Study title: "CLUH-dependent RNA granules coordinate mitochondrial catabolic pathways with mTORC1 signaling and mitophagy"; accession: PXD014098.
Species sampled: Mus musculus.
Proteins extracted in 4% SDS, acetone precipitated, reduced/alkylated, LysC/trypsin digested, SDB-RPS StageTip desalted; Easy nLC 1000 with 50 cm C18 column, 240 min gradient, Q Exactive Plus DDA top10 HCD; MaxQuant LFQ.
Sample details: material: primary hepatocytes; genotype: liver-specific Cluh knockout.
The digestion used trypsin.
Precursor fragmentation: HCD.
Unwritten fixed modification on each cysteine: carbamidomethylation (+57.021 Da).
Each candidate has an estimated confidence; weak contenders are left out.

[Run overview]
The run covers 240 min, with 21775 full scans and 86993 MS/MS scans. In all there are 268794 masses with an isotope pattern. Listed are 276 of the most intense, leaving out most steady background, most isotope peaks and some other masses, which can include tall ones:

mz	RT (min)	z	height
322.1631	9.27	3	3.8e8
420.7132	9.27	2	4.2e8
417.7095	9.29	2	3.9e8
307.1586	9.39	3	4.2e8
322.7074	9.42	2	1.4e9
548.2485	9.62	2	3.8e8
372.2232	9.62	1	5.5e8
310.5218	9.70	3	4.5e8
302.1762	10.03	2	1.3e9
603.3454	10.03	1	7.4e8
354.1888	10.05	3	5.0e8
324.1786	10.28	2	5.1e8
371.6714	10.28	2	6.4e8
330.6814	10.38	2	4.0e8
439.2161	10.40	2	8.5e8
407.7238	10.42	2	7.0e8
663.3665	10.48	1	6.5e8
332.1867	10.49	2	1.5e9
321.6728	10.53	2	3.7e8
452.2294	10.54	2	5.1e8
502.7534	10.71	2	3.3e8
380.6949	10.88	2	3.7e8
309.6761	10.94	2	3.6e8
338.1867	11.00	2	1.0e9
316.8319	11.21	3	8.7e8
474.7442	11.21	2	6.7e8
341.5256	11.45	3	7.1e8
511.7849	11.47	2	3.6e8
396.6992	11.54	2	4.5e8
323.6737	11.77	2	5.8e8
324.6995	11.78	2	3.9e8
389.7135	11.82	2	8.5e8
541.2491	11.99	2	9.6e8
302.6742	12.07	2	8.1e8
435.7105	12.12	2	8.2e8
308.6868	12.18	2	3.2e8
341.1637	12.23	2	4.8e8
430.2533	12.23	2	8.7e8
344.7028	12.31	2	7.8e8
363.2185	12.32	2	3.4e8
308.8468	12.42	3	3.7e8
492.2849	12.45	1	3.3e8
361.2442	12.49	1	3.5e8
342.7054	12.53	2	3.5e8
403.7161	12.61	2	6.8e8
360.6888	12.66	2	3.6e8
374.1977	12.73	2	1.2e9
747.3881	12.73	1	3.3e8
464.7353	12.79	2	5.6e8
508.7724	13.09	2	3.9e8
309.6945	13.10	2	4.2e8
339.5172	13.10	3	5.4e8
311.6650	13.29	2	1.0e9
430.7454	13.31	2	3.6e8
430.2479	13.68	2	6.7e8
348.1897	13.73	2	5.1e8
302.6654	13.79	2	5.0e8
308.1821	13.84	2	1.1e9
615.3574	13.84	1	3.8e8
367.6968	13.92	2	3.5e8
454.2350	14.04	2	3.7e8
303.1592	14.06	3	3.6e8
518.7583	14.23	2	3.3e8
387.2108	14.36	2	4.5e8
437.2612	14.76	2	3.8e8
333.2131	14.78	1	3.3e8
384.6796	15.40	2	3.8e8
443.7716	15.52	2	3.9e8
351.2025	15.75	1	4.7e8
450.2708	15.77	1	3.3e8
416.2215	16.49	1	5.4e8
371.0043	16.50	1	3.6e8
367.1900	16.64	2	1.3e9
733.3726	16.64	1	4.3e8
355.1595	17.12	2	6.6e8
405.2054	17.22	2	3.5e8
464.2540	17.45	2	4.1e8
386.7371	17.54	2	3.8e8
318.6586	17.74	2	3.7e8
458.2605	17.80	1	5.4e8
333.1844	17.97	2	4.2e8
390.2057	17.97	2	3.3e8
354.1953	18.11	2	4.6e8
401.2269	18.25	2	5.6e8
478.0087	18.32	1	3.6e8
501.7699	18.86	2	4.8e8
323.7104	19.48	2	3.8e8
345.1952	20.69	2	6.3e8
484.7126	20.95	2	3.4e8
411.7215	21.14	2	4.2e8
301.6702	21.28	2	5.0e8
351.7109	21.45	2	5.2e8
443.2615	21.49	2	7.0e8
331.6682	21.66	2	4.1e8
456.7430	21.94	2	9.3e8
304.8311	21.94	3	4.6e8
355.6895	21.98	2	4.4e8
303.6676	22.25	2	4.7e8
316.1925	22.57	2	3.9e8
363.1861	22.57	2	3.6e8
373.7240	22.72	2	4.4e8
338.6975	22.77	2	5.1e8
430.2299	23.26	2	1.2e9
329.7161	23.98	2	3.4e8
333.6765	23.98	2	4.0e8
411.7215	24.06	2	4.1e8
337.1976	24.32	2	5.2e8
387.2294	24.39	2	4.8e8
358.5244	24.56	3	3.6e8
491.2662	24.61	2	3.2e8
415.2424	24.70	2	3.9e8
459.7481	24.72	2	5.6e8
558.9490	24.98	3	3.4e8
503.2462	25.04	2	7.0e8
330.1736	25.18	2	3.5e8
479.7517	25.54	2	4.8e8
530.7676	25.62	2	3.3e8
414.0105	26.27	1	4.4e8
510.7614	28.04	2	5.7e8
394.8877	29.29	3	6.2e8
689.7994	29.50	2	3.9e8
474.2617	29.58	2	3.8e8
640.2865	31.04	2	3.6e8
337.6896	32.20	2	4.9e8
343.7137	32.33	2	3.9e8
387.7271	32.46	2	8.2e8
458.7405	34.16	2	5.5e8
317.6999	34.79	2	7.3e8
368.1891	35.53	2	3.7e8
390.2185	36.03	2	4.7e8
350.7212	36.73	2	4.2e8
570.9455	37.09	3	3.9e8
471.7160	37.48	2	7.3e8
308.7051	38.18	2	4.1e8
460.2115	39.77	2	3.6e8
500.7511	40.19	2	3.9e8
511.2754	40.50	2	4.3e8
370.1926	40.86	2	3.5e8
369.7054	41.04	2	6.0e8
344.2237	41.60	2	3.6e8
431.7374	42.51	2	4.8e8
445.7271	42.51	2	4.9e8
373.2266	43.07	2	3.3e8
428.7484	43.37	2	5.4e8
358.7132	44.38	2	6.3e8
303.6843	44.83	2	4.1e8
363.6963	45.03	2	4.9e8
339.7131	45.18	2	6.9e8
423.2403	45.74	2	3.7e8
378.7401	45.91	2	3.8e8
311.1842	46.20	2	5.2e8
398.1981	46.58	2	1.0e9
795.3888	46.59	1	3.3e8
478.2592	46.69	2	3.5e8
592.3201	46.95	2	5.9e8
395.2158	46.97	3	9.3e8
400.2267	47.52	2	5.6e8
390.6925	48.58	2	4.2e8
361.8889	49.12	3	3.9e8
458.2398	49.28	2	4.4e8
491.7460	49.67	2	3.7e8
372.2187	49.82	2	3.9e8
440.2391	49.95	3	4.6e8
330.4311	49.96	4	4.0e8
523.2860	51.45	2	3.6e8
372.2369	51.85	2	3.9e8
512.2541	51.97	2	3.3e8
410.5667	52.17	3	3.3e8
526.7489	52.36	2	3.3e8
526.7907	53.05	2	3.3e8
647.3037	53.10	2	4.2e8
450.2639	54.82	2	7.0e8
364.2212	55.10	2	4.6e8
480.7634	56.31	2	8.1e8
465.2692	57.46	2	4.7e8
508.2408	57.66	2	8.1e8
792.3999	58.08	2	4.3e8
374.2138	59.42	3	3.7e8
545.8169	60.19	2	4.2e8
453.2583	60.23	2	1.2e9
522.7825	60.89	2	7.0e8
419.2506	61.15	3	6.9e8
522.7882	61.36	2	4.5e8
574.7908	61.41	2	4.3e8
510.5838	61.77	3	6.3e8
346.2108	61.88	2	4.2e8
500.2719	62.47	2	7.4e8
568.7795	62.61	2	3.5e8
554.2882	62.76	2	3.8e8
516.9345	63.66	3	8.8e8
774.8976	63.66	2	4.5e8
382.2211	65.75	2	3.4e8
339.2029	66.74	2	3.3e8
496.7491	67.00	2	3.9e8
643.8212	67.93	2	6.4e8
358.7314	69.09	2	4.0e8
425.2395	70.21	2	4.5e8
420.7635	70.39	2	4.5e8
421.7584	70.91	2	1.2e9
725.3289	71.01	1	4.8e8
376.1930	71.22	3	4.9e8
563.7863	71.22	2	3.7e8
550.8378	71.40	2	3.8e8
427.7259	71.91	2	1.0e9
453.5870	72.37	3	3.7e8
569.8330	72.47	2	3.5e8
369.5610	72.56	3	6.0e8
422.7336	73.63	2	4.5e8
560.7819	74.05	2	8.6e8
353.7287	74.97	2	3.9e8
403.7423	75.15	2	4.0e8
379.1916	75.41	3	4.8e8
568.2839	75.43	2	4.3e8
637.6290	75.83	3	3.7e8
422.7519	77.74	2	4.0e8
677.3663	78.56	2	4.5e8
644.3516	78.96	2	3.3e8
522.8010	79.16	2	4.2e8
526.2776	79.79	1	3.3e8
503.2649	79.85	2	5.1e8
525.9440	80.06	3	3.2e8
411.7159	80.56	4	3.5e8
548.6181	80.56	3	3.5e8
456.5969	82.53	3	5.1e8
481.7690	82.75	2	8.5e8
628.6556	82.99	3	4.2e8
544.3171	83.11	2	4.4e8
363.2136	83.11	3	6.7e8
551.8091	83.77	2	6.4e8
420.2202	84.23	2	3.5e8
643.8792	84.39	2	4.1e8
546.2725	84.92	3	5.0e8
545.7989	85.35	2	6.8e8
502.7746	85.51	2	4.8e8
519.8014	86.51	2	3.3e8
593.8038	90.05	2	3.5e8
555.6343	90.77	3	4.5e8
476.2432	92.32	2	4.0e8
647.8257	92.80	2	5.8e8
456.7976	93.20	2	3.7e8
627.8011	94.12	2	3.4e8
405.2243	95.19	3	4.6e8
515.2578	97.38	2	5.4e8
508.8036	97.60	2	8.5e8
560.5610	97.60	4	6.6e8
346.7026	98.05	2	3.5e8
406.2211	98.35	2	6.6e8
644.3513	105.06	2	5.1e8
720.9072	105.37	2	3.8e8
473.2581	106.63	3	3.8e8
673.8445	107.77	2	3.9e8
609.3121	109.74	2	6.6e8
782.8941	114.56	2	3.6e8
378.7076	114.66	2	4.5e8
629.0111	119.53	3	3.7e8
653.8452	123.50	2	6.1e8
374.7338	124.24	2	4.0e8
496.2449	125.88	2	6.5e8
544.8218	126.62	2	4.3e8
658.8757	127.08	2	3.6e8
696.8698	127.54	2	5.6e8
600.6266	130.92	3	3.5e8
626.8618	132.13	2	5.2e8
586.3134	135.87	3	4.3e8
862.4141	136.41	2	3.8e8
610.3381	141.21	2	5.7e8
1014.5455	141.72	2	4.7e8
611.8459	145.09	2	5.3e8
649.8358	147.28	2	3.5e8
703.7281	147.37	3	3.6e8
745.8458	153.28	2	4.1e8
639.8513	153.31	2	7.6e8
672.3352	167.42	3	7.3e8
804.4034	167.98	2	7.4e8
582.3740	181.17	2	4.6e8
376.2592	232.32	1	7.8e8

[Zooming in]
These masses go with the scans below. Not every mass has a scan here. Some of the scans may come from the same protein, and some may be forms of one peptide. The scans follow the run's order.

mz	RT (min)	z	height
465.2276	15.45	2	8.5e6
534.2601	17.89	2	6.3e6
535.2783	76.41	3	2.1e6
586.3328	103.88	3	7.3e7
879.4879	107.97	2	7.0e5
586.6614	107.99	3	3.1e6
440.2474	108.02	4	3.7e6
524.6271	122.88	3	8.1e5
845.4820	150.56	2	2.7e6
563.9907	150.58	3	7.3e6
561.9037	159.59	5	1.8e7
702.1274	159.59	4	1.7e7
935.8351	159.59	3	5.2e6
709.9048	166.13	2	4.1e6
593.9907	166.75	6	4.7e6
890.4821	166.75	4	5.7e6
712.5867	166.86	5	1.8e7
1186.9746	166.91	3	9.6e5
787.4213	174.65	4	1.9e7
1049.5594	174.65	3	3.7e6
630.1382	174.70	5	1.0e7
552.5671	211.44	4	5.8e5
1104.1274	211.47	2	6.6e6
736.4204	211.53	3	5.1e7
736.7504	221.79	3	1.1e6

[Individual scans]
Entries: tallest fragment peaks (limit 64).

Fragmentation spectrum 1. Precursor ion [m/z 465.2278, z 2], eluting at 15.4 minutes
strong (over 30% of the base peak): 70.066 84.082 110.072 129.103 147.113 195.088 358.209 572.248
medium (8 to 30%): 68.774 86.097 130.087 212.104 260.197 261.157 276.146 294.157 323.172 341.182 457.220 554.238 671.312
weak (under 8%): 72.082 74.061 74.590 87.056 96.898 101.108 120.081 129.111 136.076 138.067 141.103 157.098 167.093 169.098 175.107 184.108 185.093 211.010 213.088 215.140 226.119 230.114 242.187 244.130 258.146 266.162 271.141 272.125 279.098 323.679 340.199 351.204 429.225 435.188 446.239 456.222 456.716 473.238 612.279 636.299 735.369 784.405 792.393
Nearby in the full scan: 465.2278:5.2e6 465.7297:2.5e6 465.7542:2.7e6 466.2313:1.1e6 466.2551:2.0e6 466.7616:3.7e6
Suggested sequence: HGVYN[+0.9840]PNK
Assignment confidence: 99%
Explained peaks:
mz,ion
147.113,y1+ +K
261.157,y2+ +N
358.209,y3+ +P
473.238,y4+ +N[+0.9840]
636.299,y5+ +Y
735.369,y6+ +V
792.393,y7+ +G
195.088,b2+ +HG
294.157,b3+ +V
457.220,b4+ +Y
572.248,b5+ +N[+0.9840]
129.103,y1-H2O+
130.087,y1-NH3+
244.130,y2-NH3+
340.199,y3-H2O+
341.182,y3-NH3+
276.146,b3-H2O+
554.238,b5-H2O+
167.093,a2+
266.162,a3+
429.225,a4+
456.222,prec-H2O++
456.716,prec-NH3++
157.098,internal GV
184.108,internal PN-CO
185.093,internal N[+0.9840]P-CO
212.104,internal PN
213.088,internal N[+0.9840]P
279.098,internal YN[+0.9840]
435.188,internal GVYN[+0.9840]
70.066,P immonium
72.082,V immonium
84.082,K-NH3 immonium
87.056,N immonium
101.108,K immonium
110.072,H immonium
136.076,Y immonium

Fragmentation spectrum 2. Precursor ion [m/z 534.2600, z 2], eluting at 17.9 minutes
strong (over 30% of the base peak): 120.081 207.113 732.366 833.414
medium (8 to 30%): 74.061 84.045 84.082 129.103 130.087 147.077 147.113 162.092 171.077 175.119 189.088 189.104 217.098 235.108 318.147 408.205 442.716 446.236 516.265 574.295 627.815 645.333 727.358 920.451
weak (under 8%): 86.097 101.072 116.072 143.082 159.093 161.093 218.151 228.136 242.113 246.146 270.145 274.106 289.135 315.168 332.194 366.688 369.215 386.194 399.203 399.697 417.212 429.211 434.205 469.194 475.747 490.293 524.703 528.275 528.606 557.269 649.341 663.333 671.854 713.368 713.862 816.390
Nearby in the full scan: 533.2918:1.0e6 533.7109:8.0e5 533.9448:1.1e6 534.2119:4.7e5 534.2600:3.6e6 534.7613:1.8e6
Suggested sequence: FSTSAQNNAK
Assignment confidence: 99%
Explained peaks:
mz,ion
147.113,y1+ +K
218.151,y2+ +A
332.194,y3+ +N
446.236,y4+ +N
574.295,y5+ +Q
645.333,y6+ +A
732.366,y7+ +S
366.688,y7++
833.414,y8+ +T
417.212,y8++
920.451,y9+ +S
235.108,b2+ +FS
129.103,y1-H2O+
130.087,y1-NH3+
315.168,y3-NH3+
429.211,y4-NH3+
557.269,y5-NH3+
816.390,y8-NH3+
408.205,y8-H2O++
217.098,b2-H2O+
318.147,b3-H2O+
207.113,a2+
161.093,internal ST-CO
171.077,internal ST-H2O
189.088,internal ST
74.061,T immonium
84.045,Q-NH3 immonium
84.082,K-NH3 immonium
101.072,Q immonium
120.081,F immonium

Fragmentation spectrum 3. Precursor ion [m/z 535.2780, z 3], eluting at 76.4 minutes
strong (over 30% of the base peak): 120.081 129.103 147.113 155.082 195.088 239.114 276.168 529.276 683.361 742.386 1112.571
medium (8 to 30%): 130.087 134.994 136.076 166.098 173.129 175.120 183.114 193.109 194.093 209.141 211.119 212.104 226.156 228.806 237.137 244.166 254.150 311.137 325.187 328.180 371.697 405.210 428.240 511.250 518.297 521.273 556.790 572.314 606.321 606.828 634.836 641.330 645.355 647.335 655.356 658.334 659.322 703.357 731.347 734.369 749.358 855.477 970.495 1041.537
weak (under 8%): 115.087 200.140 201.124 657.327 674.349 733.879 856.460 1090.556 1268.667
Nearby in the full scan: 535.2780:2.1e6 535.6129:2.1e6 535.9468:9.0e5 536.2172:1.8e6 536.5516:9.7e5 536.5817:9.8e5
Suggested sequence: HTPGVAADLSHIETR
Assignment confidence: 99%
Explained peaks:
mz,ion
175.120,y1+ +R
276.168,y2+ +T
405.210,y3+ +E
518.297,y4+ +I
655.356,y5+ +H
328.180,y5++
742.386,y6+ +S
371.697,y6++
855.477,y7+ +L
428.240,y7++
970.495,y8+ +D
1041.537,y9+ +A
521.273,y9++
1112.571,y10+ +A
556.790,y10++
606.321,y11++ +V
1268.667,y12+ +G
634.836,y12++
683.361,y13++ +P
733.879,y14++ +T
239.114,b2+ +HT
749.358,b8+
731.347,b8-H2O+
211.119,a2+
529.276,prec-H2O+++
155.082,internal PG
173.129,internal LS-CO
183.114,internal LS-H2O
201.124,internal LS
254.150,internal PGV
325.187,internal PGVA
511.250,internal PGVAAD

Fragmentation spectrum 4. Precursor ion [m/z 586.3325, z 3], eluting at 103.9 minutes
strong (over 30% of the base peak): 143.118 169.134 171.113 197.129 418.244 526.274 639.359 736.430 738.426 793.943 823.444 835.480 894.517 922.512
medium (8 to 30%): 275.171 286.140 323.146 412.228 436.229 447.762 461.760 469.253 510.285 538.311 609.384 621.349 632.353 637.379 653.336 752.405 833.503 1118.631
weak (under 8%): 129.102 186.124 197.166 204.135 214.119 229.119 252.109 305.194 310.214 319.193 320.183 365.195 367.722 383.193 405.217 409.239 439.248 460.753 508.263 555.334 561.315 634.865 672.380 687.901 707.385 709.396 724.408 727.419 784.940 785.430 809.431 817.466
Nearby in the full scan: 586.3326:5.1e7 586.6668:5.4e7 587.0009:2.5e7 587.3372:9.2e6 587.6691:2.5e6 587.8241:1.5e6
Suggested sequence: GLDPARVNVPVIGGHAGK
Assignment confidence: 99%
Explained peaks:
mz,ion
204.135,y2+ +GK
275.171,y3+ +A
412.228,y4+ +H
469.253,y5+ +G
526.274,y6+ +G
639.359,y7+ +I
320.183,y7++
738.426,y8+ +V
835.480,y9+ +P
418.244,y9++
687.901,y14++
736.430,y15++ +P
793.943,y16++ +D
171.113,b2+ +GL
286.140,b3+ +D
383.193,b4+ +P
709.396,b7+ +ARV
823.444,b8+ +N
922.512,b9+ +V
461.760,b9++
510.285,b10++ +P
1118.631,b11+ +V
129.102,y1-H2O+
186.124,y2-H2O+
784.940,y16-H2O++
785.430,y16-NH3++
143.118,a2+
894.517,a9+
169.134,internal VP-CO
197.129,internal VP
214.119,internal VN
229.119,internal LD
252.109,internal GGH
310.214,internal PVI
323.146,internal GGHA
365.195,internal IGGH
538.311,internal PARVN
561.315,internal PVIGGH
637.379,internal PARVNV

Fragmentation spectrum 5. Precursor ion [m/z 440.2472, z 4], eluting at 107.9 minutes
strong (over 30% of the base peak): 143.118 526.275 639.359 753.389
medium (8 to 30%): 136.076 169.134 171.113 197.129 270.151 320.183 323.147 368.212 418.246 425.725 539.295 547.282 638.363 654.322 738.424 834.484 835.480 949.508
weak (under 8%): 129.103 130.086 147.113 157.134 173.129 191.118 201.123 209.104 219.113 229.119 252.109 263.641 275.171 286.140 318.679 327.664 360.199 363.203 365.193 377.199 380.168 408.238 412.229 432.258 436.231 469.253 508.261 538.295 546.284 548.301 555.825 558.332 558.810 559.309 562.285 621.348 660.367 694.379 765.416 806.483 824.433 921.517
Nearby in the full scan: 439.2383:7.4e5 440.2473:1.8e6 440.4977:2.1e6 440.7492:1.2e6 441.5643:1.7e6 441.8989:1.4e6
Compared with scan 4, the neutral mass is about 0.98 Da heavier. Recurring here: that scan's y4+, y5+, y6+, y7+, y7++, y8+, y9+ and y9++. Moved by the same mass: that scan's b8+ to 824.433.
Suggested sequence: GLDPARVN[+0.9840]VPVIGGHAGK
Assignment confidence: 90%
Explained peaks:
mz,ion
147.113,y1+ +K
275.171,y3+ +AG
412.229,y4+ +H
469.253,y5+ +G
526.275,y6+ +G
263.641,y6++
639.359,y7+ +I
320.183,y7++
738.424,y8+ +V
835.480,y9+ +P
418.246,y9++
171.113,b2+ +GL
286.140,b3+ +D
824.433,b8+
129.103,y1-H2O+
130.086,y1-NH3+
143.118,a2+
169.134,internal VP-CO
197.129,internal VP
201.123,internal LD-CO
209.104,internal HA
229.119,internal LD
252.109,internal GGH
323.147,internal GGHA
365.193,internal IGGH
539.295,internal PARVN[+0.9840]
638.363,internal PARVN[+0.9840]V

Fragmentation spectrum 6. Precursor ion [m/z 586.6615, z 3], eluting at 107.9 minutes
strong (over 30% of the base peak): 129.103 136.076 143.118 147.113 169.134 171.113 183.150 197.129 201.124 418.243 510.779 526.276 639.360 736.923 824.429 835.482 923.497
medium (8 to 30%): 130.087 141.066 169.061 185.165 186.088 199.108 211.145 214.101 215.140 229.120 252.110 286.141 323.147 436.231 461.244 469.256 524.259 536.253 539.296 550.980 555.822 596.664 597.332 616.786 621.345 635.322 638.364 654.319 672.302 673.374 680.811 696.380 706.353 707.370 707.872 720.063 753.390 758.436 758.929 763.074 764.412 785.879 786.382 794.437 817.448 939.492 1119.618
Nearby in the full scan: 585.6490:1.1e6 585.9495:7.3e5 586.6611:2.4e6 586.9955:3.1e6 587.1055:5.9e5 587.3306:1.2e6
Same neutral mass as scan 5, at another charge and at about the same time. Recurring here: scan 5's b3+, b8+, y1+, y5+, y6+, y7+, y9+ and y9++.
Suggested sequence: GLDPARVN[+0.9840]VPVIGGHAGK
Assignment confidence: 95%
Explained peaks:
mz,ion
147.113,y1+ +K
469.256,y5+
526.276,y6+ +G
639.360,y7+ +I
835.482,y9+ +PV
418.243,y9++
736.923,y15++
794.437,y16++ +D
171.113,b2+ +GL
286.141,b3+ +D
824.429,b8+
923.497,b9+ +V
510.779,b10++ +P
1119.618,b11+ +V
129.103,y1-H2O+
130.087,y1-NH3+
143.118,a2+
169.134,internal VP-CO
197.129,internal VP
201.124,internal LD-CO
229.120,internal LD
252.110,internal GGH
323.147,internal GGHA
539.296,internal PARVN[+0.9840]
638.364,internal PARVN[+0.9840]V

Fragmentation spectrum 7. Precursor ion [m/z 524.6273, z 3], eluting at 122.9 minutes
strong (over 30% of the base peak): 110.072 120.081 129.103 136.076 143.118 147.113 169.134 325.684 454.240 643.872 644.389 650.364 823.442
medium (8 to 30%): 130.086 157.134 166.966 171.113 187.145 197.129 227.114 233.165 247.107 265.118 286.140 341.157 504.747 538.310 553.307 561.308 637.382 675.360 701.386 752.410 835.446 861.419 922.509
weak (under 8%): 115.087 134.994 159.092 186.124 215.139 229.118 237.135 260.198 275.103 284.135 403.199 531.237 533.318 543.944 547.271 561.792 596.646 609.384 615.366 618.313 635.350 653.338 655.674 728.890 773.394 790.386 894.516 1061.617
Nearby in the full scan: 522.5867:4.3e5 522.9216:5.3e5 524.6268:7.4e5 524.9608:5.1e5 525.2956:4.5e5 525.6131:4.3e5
Relative to scan 4, the neutral mass is about 185.12 Da lighter. Recurring here: that scan's b2+, b3+, b8+ and b9+. Moved by the same mass: that scan's y4+ to 227.114 (y2+ here), y5+ to 284.135 (y3+ here), y6+ to 341.157 (y4+ here), y7+ to 454.240 (y5+ here), y8+ to 553.307 (y6+ here).
Suggested sequence: GLDPARVNVPVIGGHA
Assignment confidence: 99%
Explained peaks:
mz,ion
227.114,y2+ +HA
284.135,y3+ +G
341.157,y4+ +G
454.240,y5+ +I
553.307,y6+ +V
650.364,y7+ +P
325.684,y7++
643.872,y13++
701.386,y14++ +D
171.113,b2+ +GL
286.140,b3+ +D
823.442,b8+
922.509,b9+ +V
635.350,y13-NH3++
143.118,a2+
894.516,a9+
169.134,internal VP-CO
197.129,internal VP
229.118,internal LD
538.310,internal PARVN
637.382,internal PARVNV
110.072,H immonium

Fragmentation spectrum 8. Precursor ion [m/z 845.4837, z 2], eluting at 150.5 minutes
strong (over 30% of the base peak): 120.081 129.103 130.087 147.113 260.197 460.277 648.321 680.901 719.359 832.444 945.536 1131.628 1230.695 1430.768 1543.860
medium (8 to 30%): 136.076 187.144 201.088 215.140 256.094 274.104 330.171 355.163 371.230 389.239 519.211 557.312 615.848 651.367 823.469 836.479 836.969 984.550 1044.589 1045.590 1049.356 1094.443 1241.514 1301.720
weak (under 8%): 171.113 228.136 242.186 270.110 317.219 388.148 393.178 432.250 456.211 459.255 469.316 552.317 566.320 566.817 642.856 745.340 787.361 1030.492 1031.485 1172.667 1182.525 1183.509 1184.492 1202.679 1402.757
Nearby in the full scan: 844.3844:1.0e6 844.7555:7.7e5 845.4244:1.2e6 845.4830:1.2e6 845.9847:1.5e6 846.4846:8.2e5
Suggested sequence: TLDIVRANTFVAELK
Assignment confidence: 99%
Explained peaks:
mz,ion
147.113,y1+ +K
260.197,y2+ +L
389.239,y3+ +E
460.277,y4+ +A
680.901,y12++
215.140,b2+ +TL
330.171,b3+ +D
984.550,b9+
1131.628,b10+ +F
566.320,b10++
1230.695,b11+ +V
615.848,b11++
1301.720,b12+ +A
651.367,b12++
1430.768,b13+ +E
1543.860,b14+ +L
129.103,y1-H2O+
130.087,y1-NH3+
242.186,y2-H2O+
371.230,y3-H2O+
557.312,b10-H2O++
642.856,b12-NH3++
187.144,a2+
836.479,prec-H2O++
836.969,prec-NH3++
171.113,internal VA
201.088,internal AE
120.081,F immonium
566.817,b10++ 13C

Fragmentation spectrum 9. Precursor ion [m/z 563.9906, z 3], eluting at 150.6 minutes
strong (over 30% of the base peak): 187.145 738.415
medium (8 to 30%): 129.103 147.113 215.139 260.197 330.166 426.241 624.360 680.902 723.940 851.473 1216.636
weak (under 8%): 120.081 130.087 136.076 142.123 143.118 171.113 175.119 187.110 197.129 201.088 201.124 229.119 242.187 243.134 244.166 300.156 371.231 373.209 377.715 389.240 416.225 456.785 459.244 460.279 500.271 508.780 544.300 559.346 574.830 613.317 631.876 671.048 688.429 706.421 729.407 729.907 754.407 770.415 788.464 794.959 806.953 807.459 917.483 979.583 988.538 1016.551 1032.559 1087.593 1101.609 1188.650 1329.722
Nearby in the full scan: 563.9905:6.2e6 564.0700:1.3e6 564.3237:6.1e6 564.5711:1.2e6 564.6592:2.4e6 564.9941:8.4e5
The same neutral mass as scan 8, at another charge and at about the same time. Shared peaks include that scan's b2+, b3+, y1+, y2+, y3+, y4+ and y12++.
Suggested sequence: TLDIVRANTFVAELK
Assignment confidence: 99%
Explained peaks:
mz,ion
147.113,y1+ +K
260.197,y2+ +L
389.240,y3+ +E
460.279,y4+ +A
559.346,y5+ +V
706.421,y6+ +F
807.459,y7+ +T
574.830,y10++ +RAN
624.360,y11++ +V
680.902,y12++ +I
738.415,y13++ +D
794.959,y14++ +L
215.139,b2+ +TL
330.166,b3+ +D
129.103,y1-H2O+
130.087,y1-NH3+
242.187,y2-H2O+
371.231,y3-H2O+
729.407,y13-H2O++
729.907,y13-NH3++
197.129,b2-H2O+
187.145,a2+
143.118,internal VA-CO
171.113,internal VA
201.088,internal AE
201.124,internal LD-CO
229.119,internal LD
243.134,internal EL
300.156,internal VAE
120.081,F immonium

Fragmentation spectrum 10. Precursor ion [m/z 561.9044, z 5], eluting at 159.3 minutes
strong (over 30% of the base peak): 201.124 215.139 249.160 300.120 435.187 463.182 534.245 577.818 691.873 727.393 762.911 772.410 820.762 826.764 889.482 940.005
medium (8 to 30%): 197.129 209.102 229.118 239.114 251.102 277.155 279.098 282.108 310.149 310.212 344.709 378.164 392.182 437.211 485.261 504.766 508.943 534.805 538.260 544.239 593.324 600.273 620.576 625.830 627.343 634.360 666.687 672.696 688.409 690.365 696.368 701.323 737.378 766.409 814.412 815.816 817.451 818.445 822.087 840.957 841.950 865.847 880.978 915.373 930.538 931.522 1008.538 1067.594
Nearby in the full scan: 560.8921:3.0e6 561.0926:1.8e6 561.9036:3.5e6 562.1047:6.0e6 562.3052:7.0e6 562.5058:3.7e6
Suggested sequence: LTLYDIAHTPGVAADLSHIETRANVK
Assignment confidence: 99%
Explained peaks:
mz,ion
688.409,y6+
344.709,y6++
817.451,y7+ +E
930.538,y8+ +I
1067.594,y9+ +H
577.818,y10++ +S
634.360,y11++ +L
691.873,y12++ +D
727.393,y13++ +A
485.261,y13+++
762.911,y14++ +A
508.943,y14+++
840.957,y16++ +GV
889.482,y17++ +P
593.324,y17+++
940.005,y18++ +T
1008.538,y19++ +H
672.696,y19+++
696.368,y20+++ +A
772.410,y22+++ +DI
826.764,y23+++ +Y
215.139,b2+ +LT
880.978,y17-NH3++
197.129,b2-H2O+
310.212,b3-H2O+
201.124,internal LS
209.102,internal AH
229.118,internal DI
239.114,internal HT
249.160,internal LY-CO
251.102,internal YD-CO
277.155,internal LY
279.098,internal YD
310.149,internal AHT
392.182,internal LYD

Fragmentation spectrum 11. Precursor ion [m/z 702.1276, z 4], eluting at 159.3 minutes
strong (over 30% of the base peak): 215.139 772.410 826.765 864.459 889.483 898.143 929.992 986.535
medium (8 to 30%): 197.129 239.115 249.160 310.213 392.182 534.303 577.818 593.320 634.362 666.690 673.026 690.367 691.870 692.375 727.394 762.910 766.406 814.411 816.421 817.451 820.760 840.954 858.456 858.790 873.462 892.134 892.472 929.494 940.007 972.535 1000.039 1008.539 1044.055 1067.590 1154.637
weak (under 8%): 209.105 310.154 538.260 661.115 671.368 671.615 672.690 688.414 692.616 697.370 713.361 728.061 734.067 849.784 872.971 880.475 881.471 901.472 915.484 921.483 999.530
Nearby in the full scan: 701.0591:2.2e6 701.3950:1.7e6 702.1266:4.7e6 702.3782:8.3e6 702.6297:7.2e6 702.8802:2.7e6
The same neutral mass as scan 10, in a different charge state and at about the same time. Recurring here: that scan's y16++, y17++, y17+++, y18++, y19++, y19+++, y22+++ and y23+++.
Suggested sequence: LTLYDIAHTPGVAADLSHIETRANVK
Assignment confidence: 99%
Explained peaks:
mz,ion
688.414,y6+
817.451,y7+ +E
1067.590,y9+ +HI
534.303,y9++
1154.637,y10+ +S
577.818,y10++
634.362,y11++ +L
691.870,y12++ +D
727.394,y13++ +A
762.910,y14++ +A
840.954,y16++ +GV
889.483,y17++ +P
593.320,y17+++
940.007,y18++ +T
1008.539,y19++ +H
672.690,y19+++
1044.055,y20++ +A
734.067,y21+++ +I
772.410,y22+++ +D
826.765,y23+++ +Y
864.459,y24+++ +L
898.143,y25+++ +T
215.139,b2+ +LT
880.475,y17-H2O++
999.530,y19-H2O++
197.129,b2-H2O+
310.213,b3-H2O+
209.105,internal AH
239.115,internal HT
392.182,internal LYD
673.026,y19+++ 13C
692.375,y12++ 13C
1000.039,y19-H2O++ 13C

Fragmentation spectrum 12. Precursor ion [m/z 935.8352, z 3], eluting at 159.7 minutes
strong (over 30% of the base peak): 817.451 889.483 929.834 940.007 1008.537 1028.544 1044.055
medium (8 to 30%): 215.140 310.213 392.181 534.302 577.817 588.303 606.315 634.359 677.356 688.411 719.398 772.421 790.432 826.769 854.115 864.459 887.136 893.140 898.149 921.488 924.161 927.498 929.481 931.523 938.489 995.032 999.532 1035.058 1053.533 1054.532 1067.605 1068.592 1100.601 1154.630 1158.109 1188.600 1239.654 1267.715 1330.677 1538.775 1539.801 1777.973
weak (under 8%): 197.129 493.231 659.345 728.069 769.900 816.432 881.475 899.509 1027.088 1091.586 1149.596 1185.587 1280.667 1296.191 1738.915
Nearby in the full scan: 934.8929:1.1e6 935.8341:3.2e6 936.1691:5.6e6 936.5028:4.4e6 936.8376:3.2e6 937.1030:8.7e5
The same neutral mass as scan 10, at another charge and at about the same time. Recurring here: that scan's y7+, y9+, y10++, y11++, y17++, y18++, y19++ and y23+++.
Suggested sequence: LTLYDIAHTPGVAADLSHIETRANVK
Assignment confidence: 99%
Explained peaks:
mz,ion
688.411,y6+
817.451,y7+ +E
1067.605,y9+ +HI
534.302,y9++
1154.630,y10+ +S
577.817,y10++
1267.715,y11+ +L
634.359,y11++
1777.973,y17+
889.483,y17++
940.007,y18++ +T
1008.537,y19++ +H
1044.055,y20++ +A
1100.601,y21++ +I
1158.109,y22++ +D
1239.654,y23++ +Y
826.769,y23+++
1296.191,y24++ +L
864.459,y24+++
215.140,b2+ +LT
606.315,b5+ +LYD
719.398,b6+ +I
790.432,b7+ +A
927.498,b8+ +H
1028.544,b9+ +T
1538.775,b15+
769.900,b15++
1738.915,b17+ +LS
938.489,b18++ +H
995.032,b19++ +I
1280.667,b24++
999.532,y19-H2O++
1035.058,y20-H2O++
1091.586,y21-H2O++
1149.596,y22-NH3++
197.129,b2-H2O+
310.213,b3-H2O+
588.303,b5-H2O+
772.421,b7-H2O+
929.481,b18-H2O++
929.834,prec-H2O+++
392.181,internal LYD
493.231,internal TLYD

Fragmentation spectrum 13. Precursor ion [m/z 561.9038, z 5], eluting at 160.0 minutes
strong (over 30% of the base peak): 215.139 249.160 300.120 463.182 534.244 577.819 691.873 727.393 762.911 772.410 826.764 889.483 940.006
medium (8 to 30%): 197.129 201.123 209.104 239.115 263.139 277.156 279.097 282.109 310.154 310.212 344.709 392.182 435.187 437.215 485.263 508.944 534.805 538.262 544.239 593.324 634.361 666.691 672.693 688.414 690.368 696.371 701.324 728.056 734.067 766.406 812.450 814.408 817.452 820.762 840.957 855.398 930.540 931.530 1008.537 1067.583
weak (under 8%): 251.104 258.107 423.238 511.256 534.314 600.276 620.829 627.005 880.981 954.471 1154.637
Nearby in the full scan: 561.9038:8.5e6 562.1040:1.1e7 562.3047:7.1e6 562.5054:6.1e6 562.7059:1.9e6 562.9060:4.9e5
The same neutral mass as scan 12, at another charge and at about the same time. Shared peaks include scan 12's y7+, y10+, y10++, y11++, y17++, y18++, y19++ and y23+++.
Suggested sequence: LTLYDIAHTPGVAADLSHIETRANVK
Assignment confidence: 99%
Explained peaks:
mz,ion
688.414,y6+
344.709,y6++
817.452,y7+ +E
930.540,y8+ +I
1154.637,y10+ +SH
577.819,y10++
634.361,y11++ +L
691.873,y12++ +D
727.393,y13++ +A
485.263,y13+++
762.911,y14++ +A
508.944,y14+++
812.450,y15++ +V
840.957,y16++ +G
889.483,y17++ +P
593.324,y17+++
940.006,y18++ +T
627.005,y18+++
1008.537,y19++ +H
672.693,y19+++
696.371,y20+++ +A
734.067,y21+++ +I
772.410,y22+++ +D
826.764,y23+++ +Y
215.139,b2+ +LT
197.129,b2-H2O+
310.212,b3-H2O+
201.123,internal LS
209.104,internal AH
239.115,internal HT
249.160,internal LY-CO
251.104,internal YD-CO
258.107,internal AAD
277.156,internal LY
279.097,internal YD
310.154,internal AHT
392.182,internal LYD
423.238,internal IAHT
437.215,internal DIAH

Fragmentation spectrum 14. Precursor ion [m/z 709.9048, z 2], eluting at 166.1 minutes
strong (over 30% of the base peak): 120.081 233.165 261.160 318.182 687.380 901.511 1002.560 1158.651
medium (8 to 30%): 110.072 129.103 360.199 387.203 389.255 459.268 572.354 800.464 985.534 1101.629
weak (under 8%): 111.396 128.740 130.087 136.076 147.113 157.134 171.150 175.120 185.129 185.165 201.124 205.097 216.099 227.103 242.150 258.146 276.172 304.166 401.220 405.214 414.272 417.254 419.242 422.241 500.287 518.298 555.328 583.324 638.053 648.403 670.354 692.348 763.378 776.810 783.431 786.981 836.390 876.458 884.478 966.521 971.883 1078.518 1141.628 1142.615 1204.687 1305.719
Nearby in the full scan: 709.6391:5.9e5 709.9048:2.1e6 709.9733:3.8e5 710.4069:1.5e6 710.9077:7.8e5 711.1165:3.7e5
Suggested sequence: IFGVTTLDIVRAN
Assignment confidence: 99%
Explained peaks:
mz,ion
360.199,y3+ +RAN
459.268,y4+ +V
572.354,y5+ +I
687.380,y6+ +D
800.464,y7+ +L
901.511,y8+ +T
1002.560,y9+ +T
1101.629,y10+ +V
1158.651,y11+ +G
1305.719,y12+ +F
261.160,b2+ +IF
318.182,b3+ +G
417.254,b4+ +V
518.298,b5+ +T
555.328,y5-NH3+
670.354,y6-NH3+
783.431,y7-NH3+
884.478,y8-NH3+
985.534,y9-NH3+
1141.628,y11-NH3+
500.287,b5-H2O+
233.165,a2+
389.255,a4+
201.124,internal VT
205.097,internal FG
258.146,internal GVT
304.166,internal FGV
405.214,internal FGVT
120.081,F immonium

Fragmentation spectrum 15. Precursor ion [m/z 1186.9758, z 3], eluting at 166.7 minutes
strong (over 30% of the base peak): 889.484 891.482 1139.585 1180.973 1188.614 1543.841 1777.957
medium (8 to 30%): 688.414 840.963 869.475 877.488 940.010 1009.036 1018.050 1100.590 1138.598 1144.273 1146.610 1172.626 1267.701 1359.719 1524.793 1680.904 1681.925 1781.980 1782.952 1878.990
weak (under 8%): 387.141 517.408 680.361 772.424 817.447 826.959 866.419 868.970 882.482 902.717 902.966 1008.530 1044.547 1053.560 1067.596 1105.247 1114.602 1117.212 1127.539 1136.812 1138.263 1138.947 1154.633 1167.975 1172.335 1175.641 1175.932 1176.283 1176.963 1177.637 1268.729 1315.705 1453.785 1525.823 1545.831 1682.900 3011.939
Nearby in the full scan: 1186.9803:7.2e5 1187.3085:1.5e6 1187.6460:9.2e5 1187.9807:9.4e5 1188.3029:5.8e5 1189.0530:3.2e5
Against scan 10, this peptide measures about 753.42 Da heavier. Recurring here: scan 10's y6+, y7+, y9+, y17++ and y19++.
Suggested sequence: NSPLVSRLTLYDIAHTPGVAADLSHIETRANVK
Assignment confidence: 90%
Explained peaks:
mz,ion
688.414,y6+
817.447,y7+ +E
1067.596,y9+ +HI
1154.633,y10+ +S
1267.701,y11+ +L
1453.785,y13+ +AD
1524.793,y14+ +A
1777.957,y17+ +PGV
889.484,y17++
1008.530,y19++ +HT
1100.590,y21++ +IA
1359.719,b12+
680.361,b12++
1543.841,b14+ +IA
772.424,b14++
1680.904,b15+ +H
840.963,b15++
1781.980,b16+ +T
891.482,b16++
1878.990,b17+ +P
940.010,b17++
1018.050,b19++ +GV
1053.560,b20++ +A
1146.610,b22++ +AD
1525.823,b14-H2O+
882.482,b16-H2O++
1009.036,b19-H2O++
1044.547,b20-H2O++
1180.973,prec-H2O+++

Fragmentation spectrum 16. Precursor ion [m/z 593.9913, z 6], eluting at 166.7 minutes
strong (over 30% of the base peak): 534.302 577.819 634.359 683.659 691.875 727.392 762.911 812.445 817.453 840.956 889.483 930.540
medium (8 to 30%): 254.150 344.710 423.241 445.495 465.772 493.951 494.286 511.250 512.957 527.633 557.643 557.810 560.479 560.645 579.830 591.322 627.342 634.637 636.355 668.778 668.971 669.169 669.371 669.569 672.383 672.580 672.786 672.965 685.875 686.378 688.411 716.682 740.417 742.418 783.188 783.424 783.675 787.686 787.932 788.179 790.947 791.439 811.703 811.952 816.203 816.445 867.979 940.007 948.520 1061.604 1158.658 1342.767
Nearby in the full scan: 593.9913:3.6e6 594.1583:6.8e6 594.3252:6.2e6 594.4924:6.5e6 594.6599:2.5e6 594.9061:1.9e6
Same neutral mass as scan 15, in a different charge state and at about the same time. The peaks in common include scan 15's b15++, b17++, y6+, y7+ and y17++.
Suggested sequence: NSPLVSRLTLYDIAHTPGVAADLSHIETRANVK
Assignment confidence: 90%
Explained peaks:
mz,ion
688.411,y6+
344.710,y6++
817.453,y7+ +E
930.540,y8+ +I
465.772,y8++
534.302,y9++ +H
577.819,y10++ +S
634.359,y11++ +L
423.241,y11+++
691.875,y12++ +D
727.392,y13++ +A
762.911,y14++ +A
812.445,y15++ +V
889.483,y17++ +PG
560.479,y31^6
840.956,b15++
940.007,b17++ +TP
254.150,internal PGV
511.250,internal PGVAAD
560.645,y31^6 13C

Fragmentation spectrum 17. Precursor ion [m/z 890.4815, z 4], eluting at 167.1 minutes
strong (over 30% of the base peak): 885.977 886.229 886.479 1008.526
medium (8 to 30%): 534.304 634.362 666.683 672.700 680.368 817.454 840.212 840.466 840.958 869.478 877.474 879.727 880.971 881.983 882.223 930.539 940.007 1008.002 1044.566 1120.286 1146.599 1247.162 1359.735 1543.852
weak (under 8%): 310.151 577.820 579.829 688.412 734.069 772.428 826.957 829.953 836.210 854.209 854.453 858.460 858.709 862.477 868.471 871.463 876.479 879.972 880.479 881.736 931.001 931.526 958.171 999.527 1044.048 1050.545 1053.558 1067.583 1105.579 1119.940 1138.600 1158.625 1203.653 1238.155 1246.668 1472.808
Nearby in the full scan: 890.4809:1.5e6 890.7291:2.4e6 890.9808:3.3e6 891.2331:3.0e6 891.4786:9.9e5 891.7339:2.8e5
The same neutral mass as scan 16, in a different charge state and at about the same time. Shared peaks include that scan's b15++, b17++, y6+, y7+, y8+, y9++, y10++ and y11++.
Suggested sequence: NSPLVSRLTLYDIAHTPGVAADLSHIETRANVK
Assignment confidence: 90%
Explained peaks:
mz,ion
688.412,y6+
817.454,y7+ +E
930.539,y8+ +I
1067.583,y9+ +H
534.304,y9++
577.820,y10++ +S
634.362,y11++ +L
1008.526,y19++
672.700,y19+++
1044.048,y20++ +A
734.069,y21+++ +I
1119.940,y31+++
840.212,y31++++
1359.735,b12+
680.368,b12++
1472.808,b13+ +I
1543.852,b14+ +A
772.428,b14++
840.958,b15++ +H
940.007,b17++ +TP
1053.558,b20++ +GVA
1146.599,b22++ +AD
1246.668,b24++ +LS
880.479,y17-H2O++
880.971,y17-NH3++
999.527,y19-H2O++
931.001,b17-H2O++
1044.566,b20-H2O++
1238.155,b24-NH3++
885.977,prec-H2O++++
886.229,prec-NH3++++
310.151,internal AHT
840.466,y31++++ 13C
886.479,prec-NH3++++ 13C

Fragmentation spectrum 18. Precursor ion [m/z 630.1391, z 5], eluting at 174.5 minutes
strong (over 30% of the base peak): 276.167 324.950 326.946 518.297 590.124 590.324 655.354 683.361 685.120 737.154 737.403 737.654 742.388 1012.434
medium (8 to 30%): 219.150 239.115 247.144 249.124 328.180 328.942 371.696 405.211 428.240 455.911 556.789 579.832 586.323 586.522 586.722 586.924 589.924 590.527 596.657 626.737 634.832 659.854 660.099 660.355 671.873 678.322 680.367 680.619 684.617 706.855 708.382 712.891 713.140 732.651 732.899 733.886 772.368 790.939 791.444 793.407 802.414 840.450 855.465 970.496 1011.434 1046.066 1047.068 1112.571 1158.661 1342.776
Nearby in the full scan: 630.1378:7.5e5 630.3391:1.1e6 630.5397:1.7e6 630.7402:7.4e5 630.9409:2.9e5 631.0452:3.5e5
Against scan 17, this peptide measures about 412.24 Da lighter. The peaks in common include scan 17's b12++. Shifted by that mass, divided by the ion's charge: that scan's y6+ to 276.167 (y2+ here), y7+ to 405.211 (y3+ here), y8+ to 518.297 (y4+ here), y9+ to 655.354 (y5+ here), y9++ to 328.180 (y5++ here).
Suggested sequence: NSPLVSRLTLYDIAHTPGVAADLSHIETR
Assignment confidence: 90%
Explained peaks:
mz,ion
276.167,y2+ +TR
405.211,y3+ +E
518.297,y4+ +I
655.354,y5+ +H
328.180,y5++
742.388,y6+ +S
371.696,y6++
855.465,y7+ +L
428.240,y7++
970.496,y8+ +D
1112.571,y10+ +AA
556.789,y10++
634.832,y12++ +GV
683.361,y13++ +P
455.911,y13+++
733.886,y14++ +T
802.414,y15++ +H
596.657,y17+++ +IA
589.924,y27^5
680.367,b12++
793.407,y15-H2O++
737.403,b7-NH3+
626.737,prec-NH3^5
590.124,y27^5 13C
590.324,y27^5 13C2
590.527,y27^5 13C3

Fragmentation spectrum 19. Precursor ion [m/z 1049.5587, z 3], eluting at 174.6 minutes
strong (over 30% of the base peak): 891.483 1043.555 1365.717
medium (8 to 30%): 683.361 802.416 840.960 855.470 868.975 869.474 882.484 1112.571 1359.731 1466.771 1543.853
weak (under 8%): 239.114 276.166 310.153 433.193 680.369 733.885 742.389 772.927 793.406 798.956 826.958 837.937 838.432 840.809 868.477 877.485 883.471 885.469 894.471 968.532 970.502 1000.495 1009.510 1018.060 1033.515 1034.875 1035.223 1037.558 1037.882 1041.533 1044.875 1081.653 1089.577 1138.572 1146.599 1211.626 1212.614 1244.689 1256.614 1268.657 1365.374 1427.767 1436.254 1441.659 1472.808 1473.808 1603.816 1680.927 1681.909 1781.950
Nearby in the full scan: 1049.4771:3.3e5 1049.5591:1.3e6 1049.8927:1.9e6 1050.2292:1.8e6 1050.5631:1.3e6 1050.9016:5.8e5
Same neutral mass as scan 18, at another charge and at about the same time. The peaks in common include scan 18's y2+, y6+, y7+, y8+, y10+, y13++, y14++ and y15++.
Suggested sequence: NSPLVSRLTLYDIAHTPGVAADLSHIETR
Assignment confidence: 99%
Explained peaks:
mz,ion
276.166,y2+ +TR
742.389,y6+
855.470,y7+ +L
970.502,y8+ +D
1041.533,y9+ +A
1112.571,y10+ +A
1211.626,y11+ +V
1268.657,y12+ +G
1365.717,y13+ +P
683.361,y13++
1466.771,y14+ +T
733.885,y14++
1603.816,y15+ +H
802.416,y15++
837.937,y16++ +A
894.471,y17++ +I
1033.515,y19++ +YD
1081.653,b10+
1244.689,b11+ +Y
1359.731,b12+ +D
680.369,b12++
1472.808,b13+ +I
1543.853,b14+ +A
1680.927,b15+ +H
840.960,b15++
1781.950,b16+ +T
891.483,b16++
968.532,b18++ +PG
1018.060,b19++ +V
1146.599,b22++ +AAD
1436.254,b27++
838.432,y7-NH3+
793.406,y15-H2O++
885.469,y17-H2O++
882.484,b16-H2O++
1427.767,b27-NH3++
1043.555,prec-H2O+++
239.114,internal HT
310.153,internal AHT
1473.808,b13+ 13C

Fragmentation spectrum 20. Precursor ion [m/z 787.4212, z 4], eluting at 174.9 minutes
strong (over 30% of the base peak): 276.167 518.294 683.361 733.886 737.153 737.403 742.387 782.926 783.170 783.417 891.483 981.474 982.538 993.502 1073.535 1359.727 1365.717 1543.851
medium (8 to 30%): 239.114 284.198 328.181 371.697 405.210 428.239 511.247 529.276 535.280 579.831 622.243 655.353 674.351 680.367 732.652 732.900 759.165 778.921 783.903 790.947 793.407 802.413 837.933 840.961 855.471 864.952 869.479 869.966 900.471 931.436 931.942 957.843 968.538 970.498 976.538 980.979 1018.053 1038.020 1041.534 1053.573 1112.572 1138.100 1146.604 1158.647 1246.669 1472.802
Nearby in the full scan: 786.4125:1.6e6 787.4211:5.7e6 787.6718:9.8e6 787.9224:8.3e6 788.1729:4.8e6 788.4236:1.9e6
The same neutral mass as scan 19, at another charge and at about the same time. Shared peaks include that scan's y8+, y9+, y10+, y13+, y13++, y14++, y15++ and y16++.
Suggested sequence: NSPLVSRLTLYDIAHTPGVAADLSHIETR
Assignment confidence: 99%
Explained peaks:
mz,ion
276.167,y2+ +TR
405.210,y3+ +E
518.294,y4+ +I
655.353,y5+ +H
328.181,y5++
742.387,y6+ +S
371.697,y6++
855.471,y7+ +L
428.239,y7++
970.498,y8+ +D
1041.534,y9+ +A
1112.572,y10+ +A
1365.717,y13+ +PGV
683.361,y13++
733.886,y14++ +T
802.413,y15++ +H
535.280,y15+++
837.933,y16++ +A
982.538,y27+++
737.153,y27++++
1359.727,b12+
680.367,b12++
1472.802,b13+ +I
1543.851,b14+ +A
840.961,b15++ +H
891.483,b16++ +T
1018.053,b19++ +PGV
1053.573,b20++ +A
1146.604,b22++ +AD
1246.669,b24++ +LS
957.843,b27+++ +HIE
674.351,y13-H2O++
793.407,y15-H2O++
1138.100,b22-NH3++
782.926,prec-H2O++++
783.170,prec-NH3++++
239.114,internal HT
737.403,y27++++ 13C
783.417,prec-NH3++++ 13C

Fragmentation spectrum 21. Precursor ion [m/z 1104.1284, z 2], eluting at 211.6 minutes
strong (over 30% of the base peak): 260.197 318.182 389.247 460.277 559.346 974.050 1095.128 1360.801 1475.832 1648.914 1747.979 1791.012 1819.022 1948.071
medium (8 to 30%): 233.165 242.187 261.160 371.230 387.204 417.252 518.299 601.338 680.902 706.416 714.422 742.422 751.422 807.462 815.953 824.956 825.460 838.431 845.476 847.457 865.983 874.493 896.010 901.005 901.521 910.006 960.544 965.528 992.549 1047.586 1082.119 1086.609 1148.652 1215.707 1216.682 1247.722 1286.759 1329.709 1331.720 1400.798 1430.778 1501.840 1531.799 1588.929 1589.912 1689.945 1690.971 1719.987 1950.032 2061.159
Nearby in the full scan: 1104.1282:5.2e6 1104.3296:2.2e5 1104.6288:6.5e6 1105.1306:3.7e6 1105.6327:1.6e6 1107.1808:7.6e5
Compared with scan 8, this peptide measures about 517.29 Da heavier. Shared peaks include scan 8's y2+, y3+, y4+ and y12++. Moved by the same mass, divided by the ion's charge: that scan's b3+ to 847.457 (b8+ here), b9+ to 1501.840 (b14+ here), b10+ to 1648.914 (b15+ here), b10++ to 824.956 (b15++ here), b11+ to 1747.979 (b16+ here).
Suggested sequence: IFGVTTLDIVRANTFVAELK
Assignment confidence: 99%
Explained peaks:
mz,ion
260.197,y2+ +LK
389.247,y3+ +E
460.277,y4+ +A
559.346,y5+ +V
706.416,y6+ +F
807.462,y7+ +T
992.549,y9+ +AN
1148.652,y10+ +R
1247.722,y11+ +V
1360.801,y12+ +I
680.902,y12++
1475.832,y13+ +D
1588.929,y14+ +L
1689.945,y15+ +T
845.476,y15++
1791.012,y16+ +T
896.010,y16++
974.050,y18++ +GV
1047.586,y19++ +F
261.160,b2+ +IF
318.182,b3+ +G
417.252,b4+ +V
518.299,b5+ +T
847.457,b8+ +TLD
960.544,b9+ +I
1215.707,b11+ +VR
1286.759,b12+ +A
1400.798,b13+ +N
1501.840,b14+ +T
751.422,b14++
1648.914,b15+ +F
824.956,b15++
1747.979,b16+ +V
874.493,b16++
1819.022,b17+ +A
910.006,b17++
1948.071,b18+ +E
2061.159,b19+ +L
242.187,y2-H2O+
371.230,y3-H2O+
601.338,b6-H2O+
714.422,b7-H2O+
742.422,b14-H2O++
815.953,b15-H2O++
865.983,b16-NH3++
901.005,b17-H2O++
965.528,b18-H2O++
233.165,a2+
1719.987,a16+
1095.128,prec-H2O++
825.460,b15++ 13C

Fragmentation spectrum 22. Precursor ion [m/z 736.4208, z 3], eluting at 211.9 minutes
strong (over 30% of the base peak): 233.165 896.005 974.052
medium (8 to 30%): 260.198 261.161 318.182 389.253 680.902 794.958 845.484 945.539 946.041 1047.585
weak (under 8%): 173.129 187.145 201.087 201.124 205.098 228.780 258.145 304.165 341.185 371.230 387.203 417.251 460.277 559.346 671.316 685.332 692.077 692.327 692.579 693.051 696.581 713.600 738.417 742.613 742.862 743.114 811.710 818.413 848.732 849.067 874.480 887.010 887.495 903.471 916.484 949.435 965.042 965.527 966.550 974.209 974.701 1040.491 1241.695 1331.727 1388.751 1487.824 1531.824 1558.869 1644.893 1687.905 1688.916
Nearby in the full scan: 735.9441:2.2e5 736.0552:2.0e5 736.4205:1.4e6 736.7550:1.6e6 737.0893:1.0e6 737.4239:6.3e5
Same neutral mass as scan 21, at another charge and at about the same time. Shared peaks include that scan's y2+, y4+, y5+, y12++, y15++, y16++, y18++ and y19++.
Suggested sequence: IFGVTTLDIVRANTFVAELK
Assignment confidence: 99%
Explained peaks:
mz,ion
260.198,y2+ +LK
460.277,y4+ +AE
559.346,y5+ +V
680.902,y12++
738.417,y13++ +D
794.958,y14++ +L
845.484,y15++ +T
896.005,y16++ +T
945.539,y17++ +V
974.052,y18++ +G
1047.585,y19++ +F
261.161,b2+ +IF
318.182,b3+ +G
417.251,b4+ +V
371.230,y3-H2O+
887.495,y16-NH3++
965.042,y18-H2O++
965.527,b18-H2O++
233.165,a2+
389.253,a4+
173.129,internal VT-CO
201.087,internal AE
201.124,internal VT
205.098,internal FG
258.145,internal GVT
304.165,internal FGV
946.041,y17++ 13C

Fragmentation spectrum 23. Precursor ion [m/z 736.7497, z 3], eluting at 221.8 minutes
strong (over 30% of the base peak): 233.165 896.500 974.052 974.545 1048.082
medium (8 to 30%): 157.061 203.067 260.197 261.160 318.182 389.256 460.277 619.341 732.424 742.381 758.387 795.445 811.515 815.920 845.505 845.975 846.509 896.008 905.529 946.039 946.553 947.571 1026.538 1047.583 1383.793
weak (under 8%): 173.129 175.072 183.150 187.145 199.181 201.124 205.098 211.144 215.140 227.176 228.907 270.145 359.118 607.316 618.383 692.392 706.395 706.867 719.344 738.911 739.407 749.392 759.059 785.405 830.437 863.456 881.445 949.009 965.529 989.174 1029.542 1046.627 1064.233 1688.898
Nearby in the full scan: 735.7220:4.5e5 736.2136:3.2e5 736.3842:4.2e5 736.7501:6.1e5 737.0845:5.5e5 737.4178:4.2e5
Compared with scan 21, the neutral mass is about 0.99 Da heavier. Shared peaks include scan 21's b2+, b3+, y2+ and y4+. Shifted by that mass, divided by the ion's charge: scan 21's y15++ to 845.975, y16++ to 896.500, y18++ to 974.545, y19++ to 1048.082.
Suggested sequence: IFGVTTLDIVRAN[+0.9840]TFVAELK
Assignment confidence: 75%
Explained peaks:
mz,ion
260.197,y2+ +LK
460.277,y4+ +AE
738.911,y13++
795.445,y14++ +L
845.975,y15++ +T
896.500,y16++ +T
946.039,y17++ +V
974.545,y18++ +G
1048.082,y19++ +F
261.160,b2+ +IF
318.182,b3+ +G
619.341,b6+ +VTT
732.424,b7+ +L
965.529,y18-H2O++
692.392,b13-H2O++
233.165,a2+
173.129,internal VT-CO
187.145,internal TL-CO
201.124,internal VT
205.098,internal FG
215.140,internal TL
739.407,y13++ 13C

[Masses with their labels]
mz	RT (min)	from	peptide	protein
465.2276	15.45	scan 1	HGVYN[+0.9840]PNK	Mdh2
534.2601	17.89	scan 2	FSTSAQNNAK	Mdh2
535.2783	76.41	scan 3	HTPGVAADLSHIETR	Mdh2
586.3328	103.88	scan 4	GLDPARVNVPVIGGHAGK	Mdh2
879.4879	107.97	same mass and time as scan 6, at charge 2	GLDPARVN[+0.9840]VPVIGGHAGK	Mdh2
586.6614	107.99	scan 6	GLDPARVN[+0.9840]VPVIGGHAGK	Mdh2
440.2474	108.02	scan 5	GLDPARVN[+0.9840]VPVIGGHAGK	Mdh2
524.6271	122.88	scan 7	GLDPARVNVPVIGGHA	Mdh2
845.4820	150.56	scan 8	TLDIVRANTFVAELK	Mdh2
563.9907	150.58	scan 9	TLDIVRANTFVAELK	Mdh2
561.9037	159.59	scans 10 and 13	LTLYDIAHTPGVAADLSHIETRANVK	Mdh2
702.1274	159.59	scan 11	LTLYDIAHTPGVAADLSHIETRANVK	Mdh2
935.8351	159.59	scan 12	LTLYDIAHTPGVAADLSHIETRANVK	Mdh2
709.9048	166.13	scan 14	IFGVTTLDIVRAN	Mdh2
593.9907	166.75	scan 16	NSPLVSRLTLYDIAHTPGVAADLSHIETRANVK	Mdh2
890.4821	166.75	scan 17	NSPLVSRLTLYDIAHTPGVAADLSHIETRANVK	Mdh2
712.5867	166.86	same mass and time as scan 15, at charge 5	NSPLVSRLTLYDIAHTPGVAADLSHIETRANVK	Mdh2
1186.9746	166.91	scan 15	NSPLVSRLTLYDIAHTPGVAADLSHIETRANVK	Mdh2
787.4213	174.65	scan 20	NSPLVSRLTLYDIAHTPGVAADLSHIETR	Mdh2
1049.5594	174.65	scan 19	NSPLVSRLTLYDIAHTPGVAADLSHIETR	Mdh2
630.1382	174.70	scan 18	NSPLVSRLTLYDIAHTPGVAADLSHIETR	Mdh2
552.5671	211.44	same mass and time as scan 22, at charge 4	IFGVTTLDIVRANTFVAELK	Mdh2
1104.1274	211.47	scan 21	IFGVTTLDIVRANTFVAELK	Mdh2
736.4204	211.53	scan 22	IFGVTTLDIVRANTFVAELK	Mdh2
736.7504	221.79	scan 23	IFGVTTLDIVRAN[+0.9840]TFVAELK (uncertain)	Mdh2, if the peptide is right

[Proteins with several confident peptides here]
- Scans 1, 2, 3, 4, 5, 6, 7, 8, 9, 10, 11, 12, 13, 14, 15, 16, 17, 18, 19, 20, 21 and 22: 11 peptides of Malate dehydrogenase, mitochondrial (Mdh2, P08249). These scans cover residues 17-26, 46-78 and 158-203 of its 338 residues. Scan 23 may belong here too.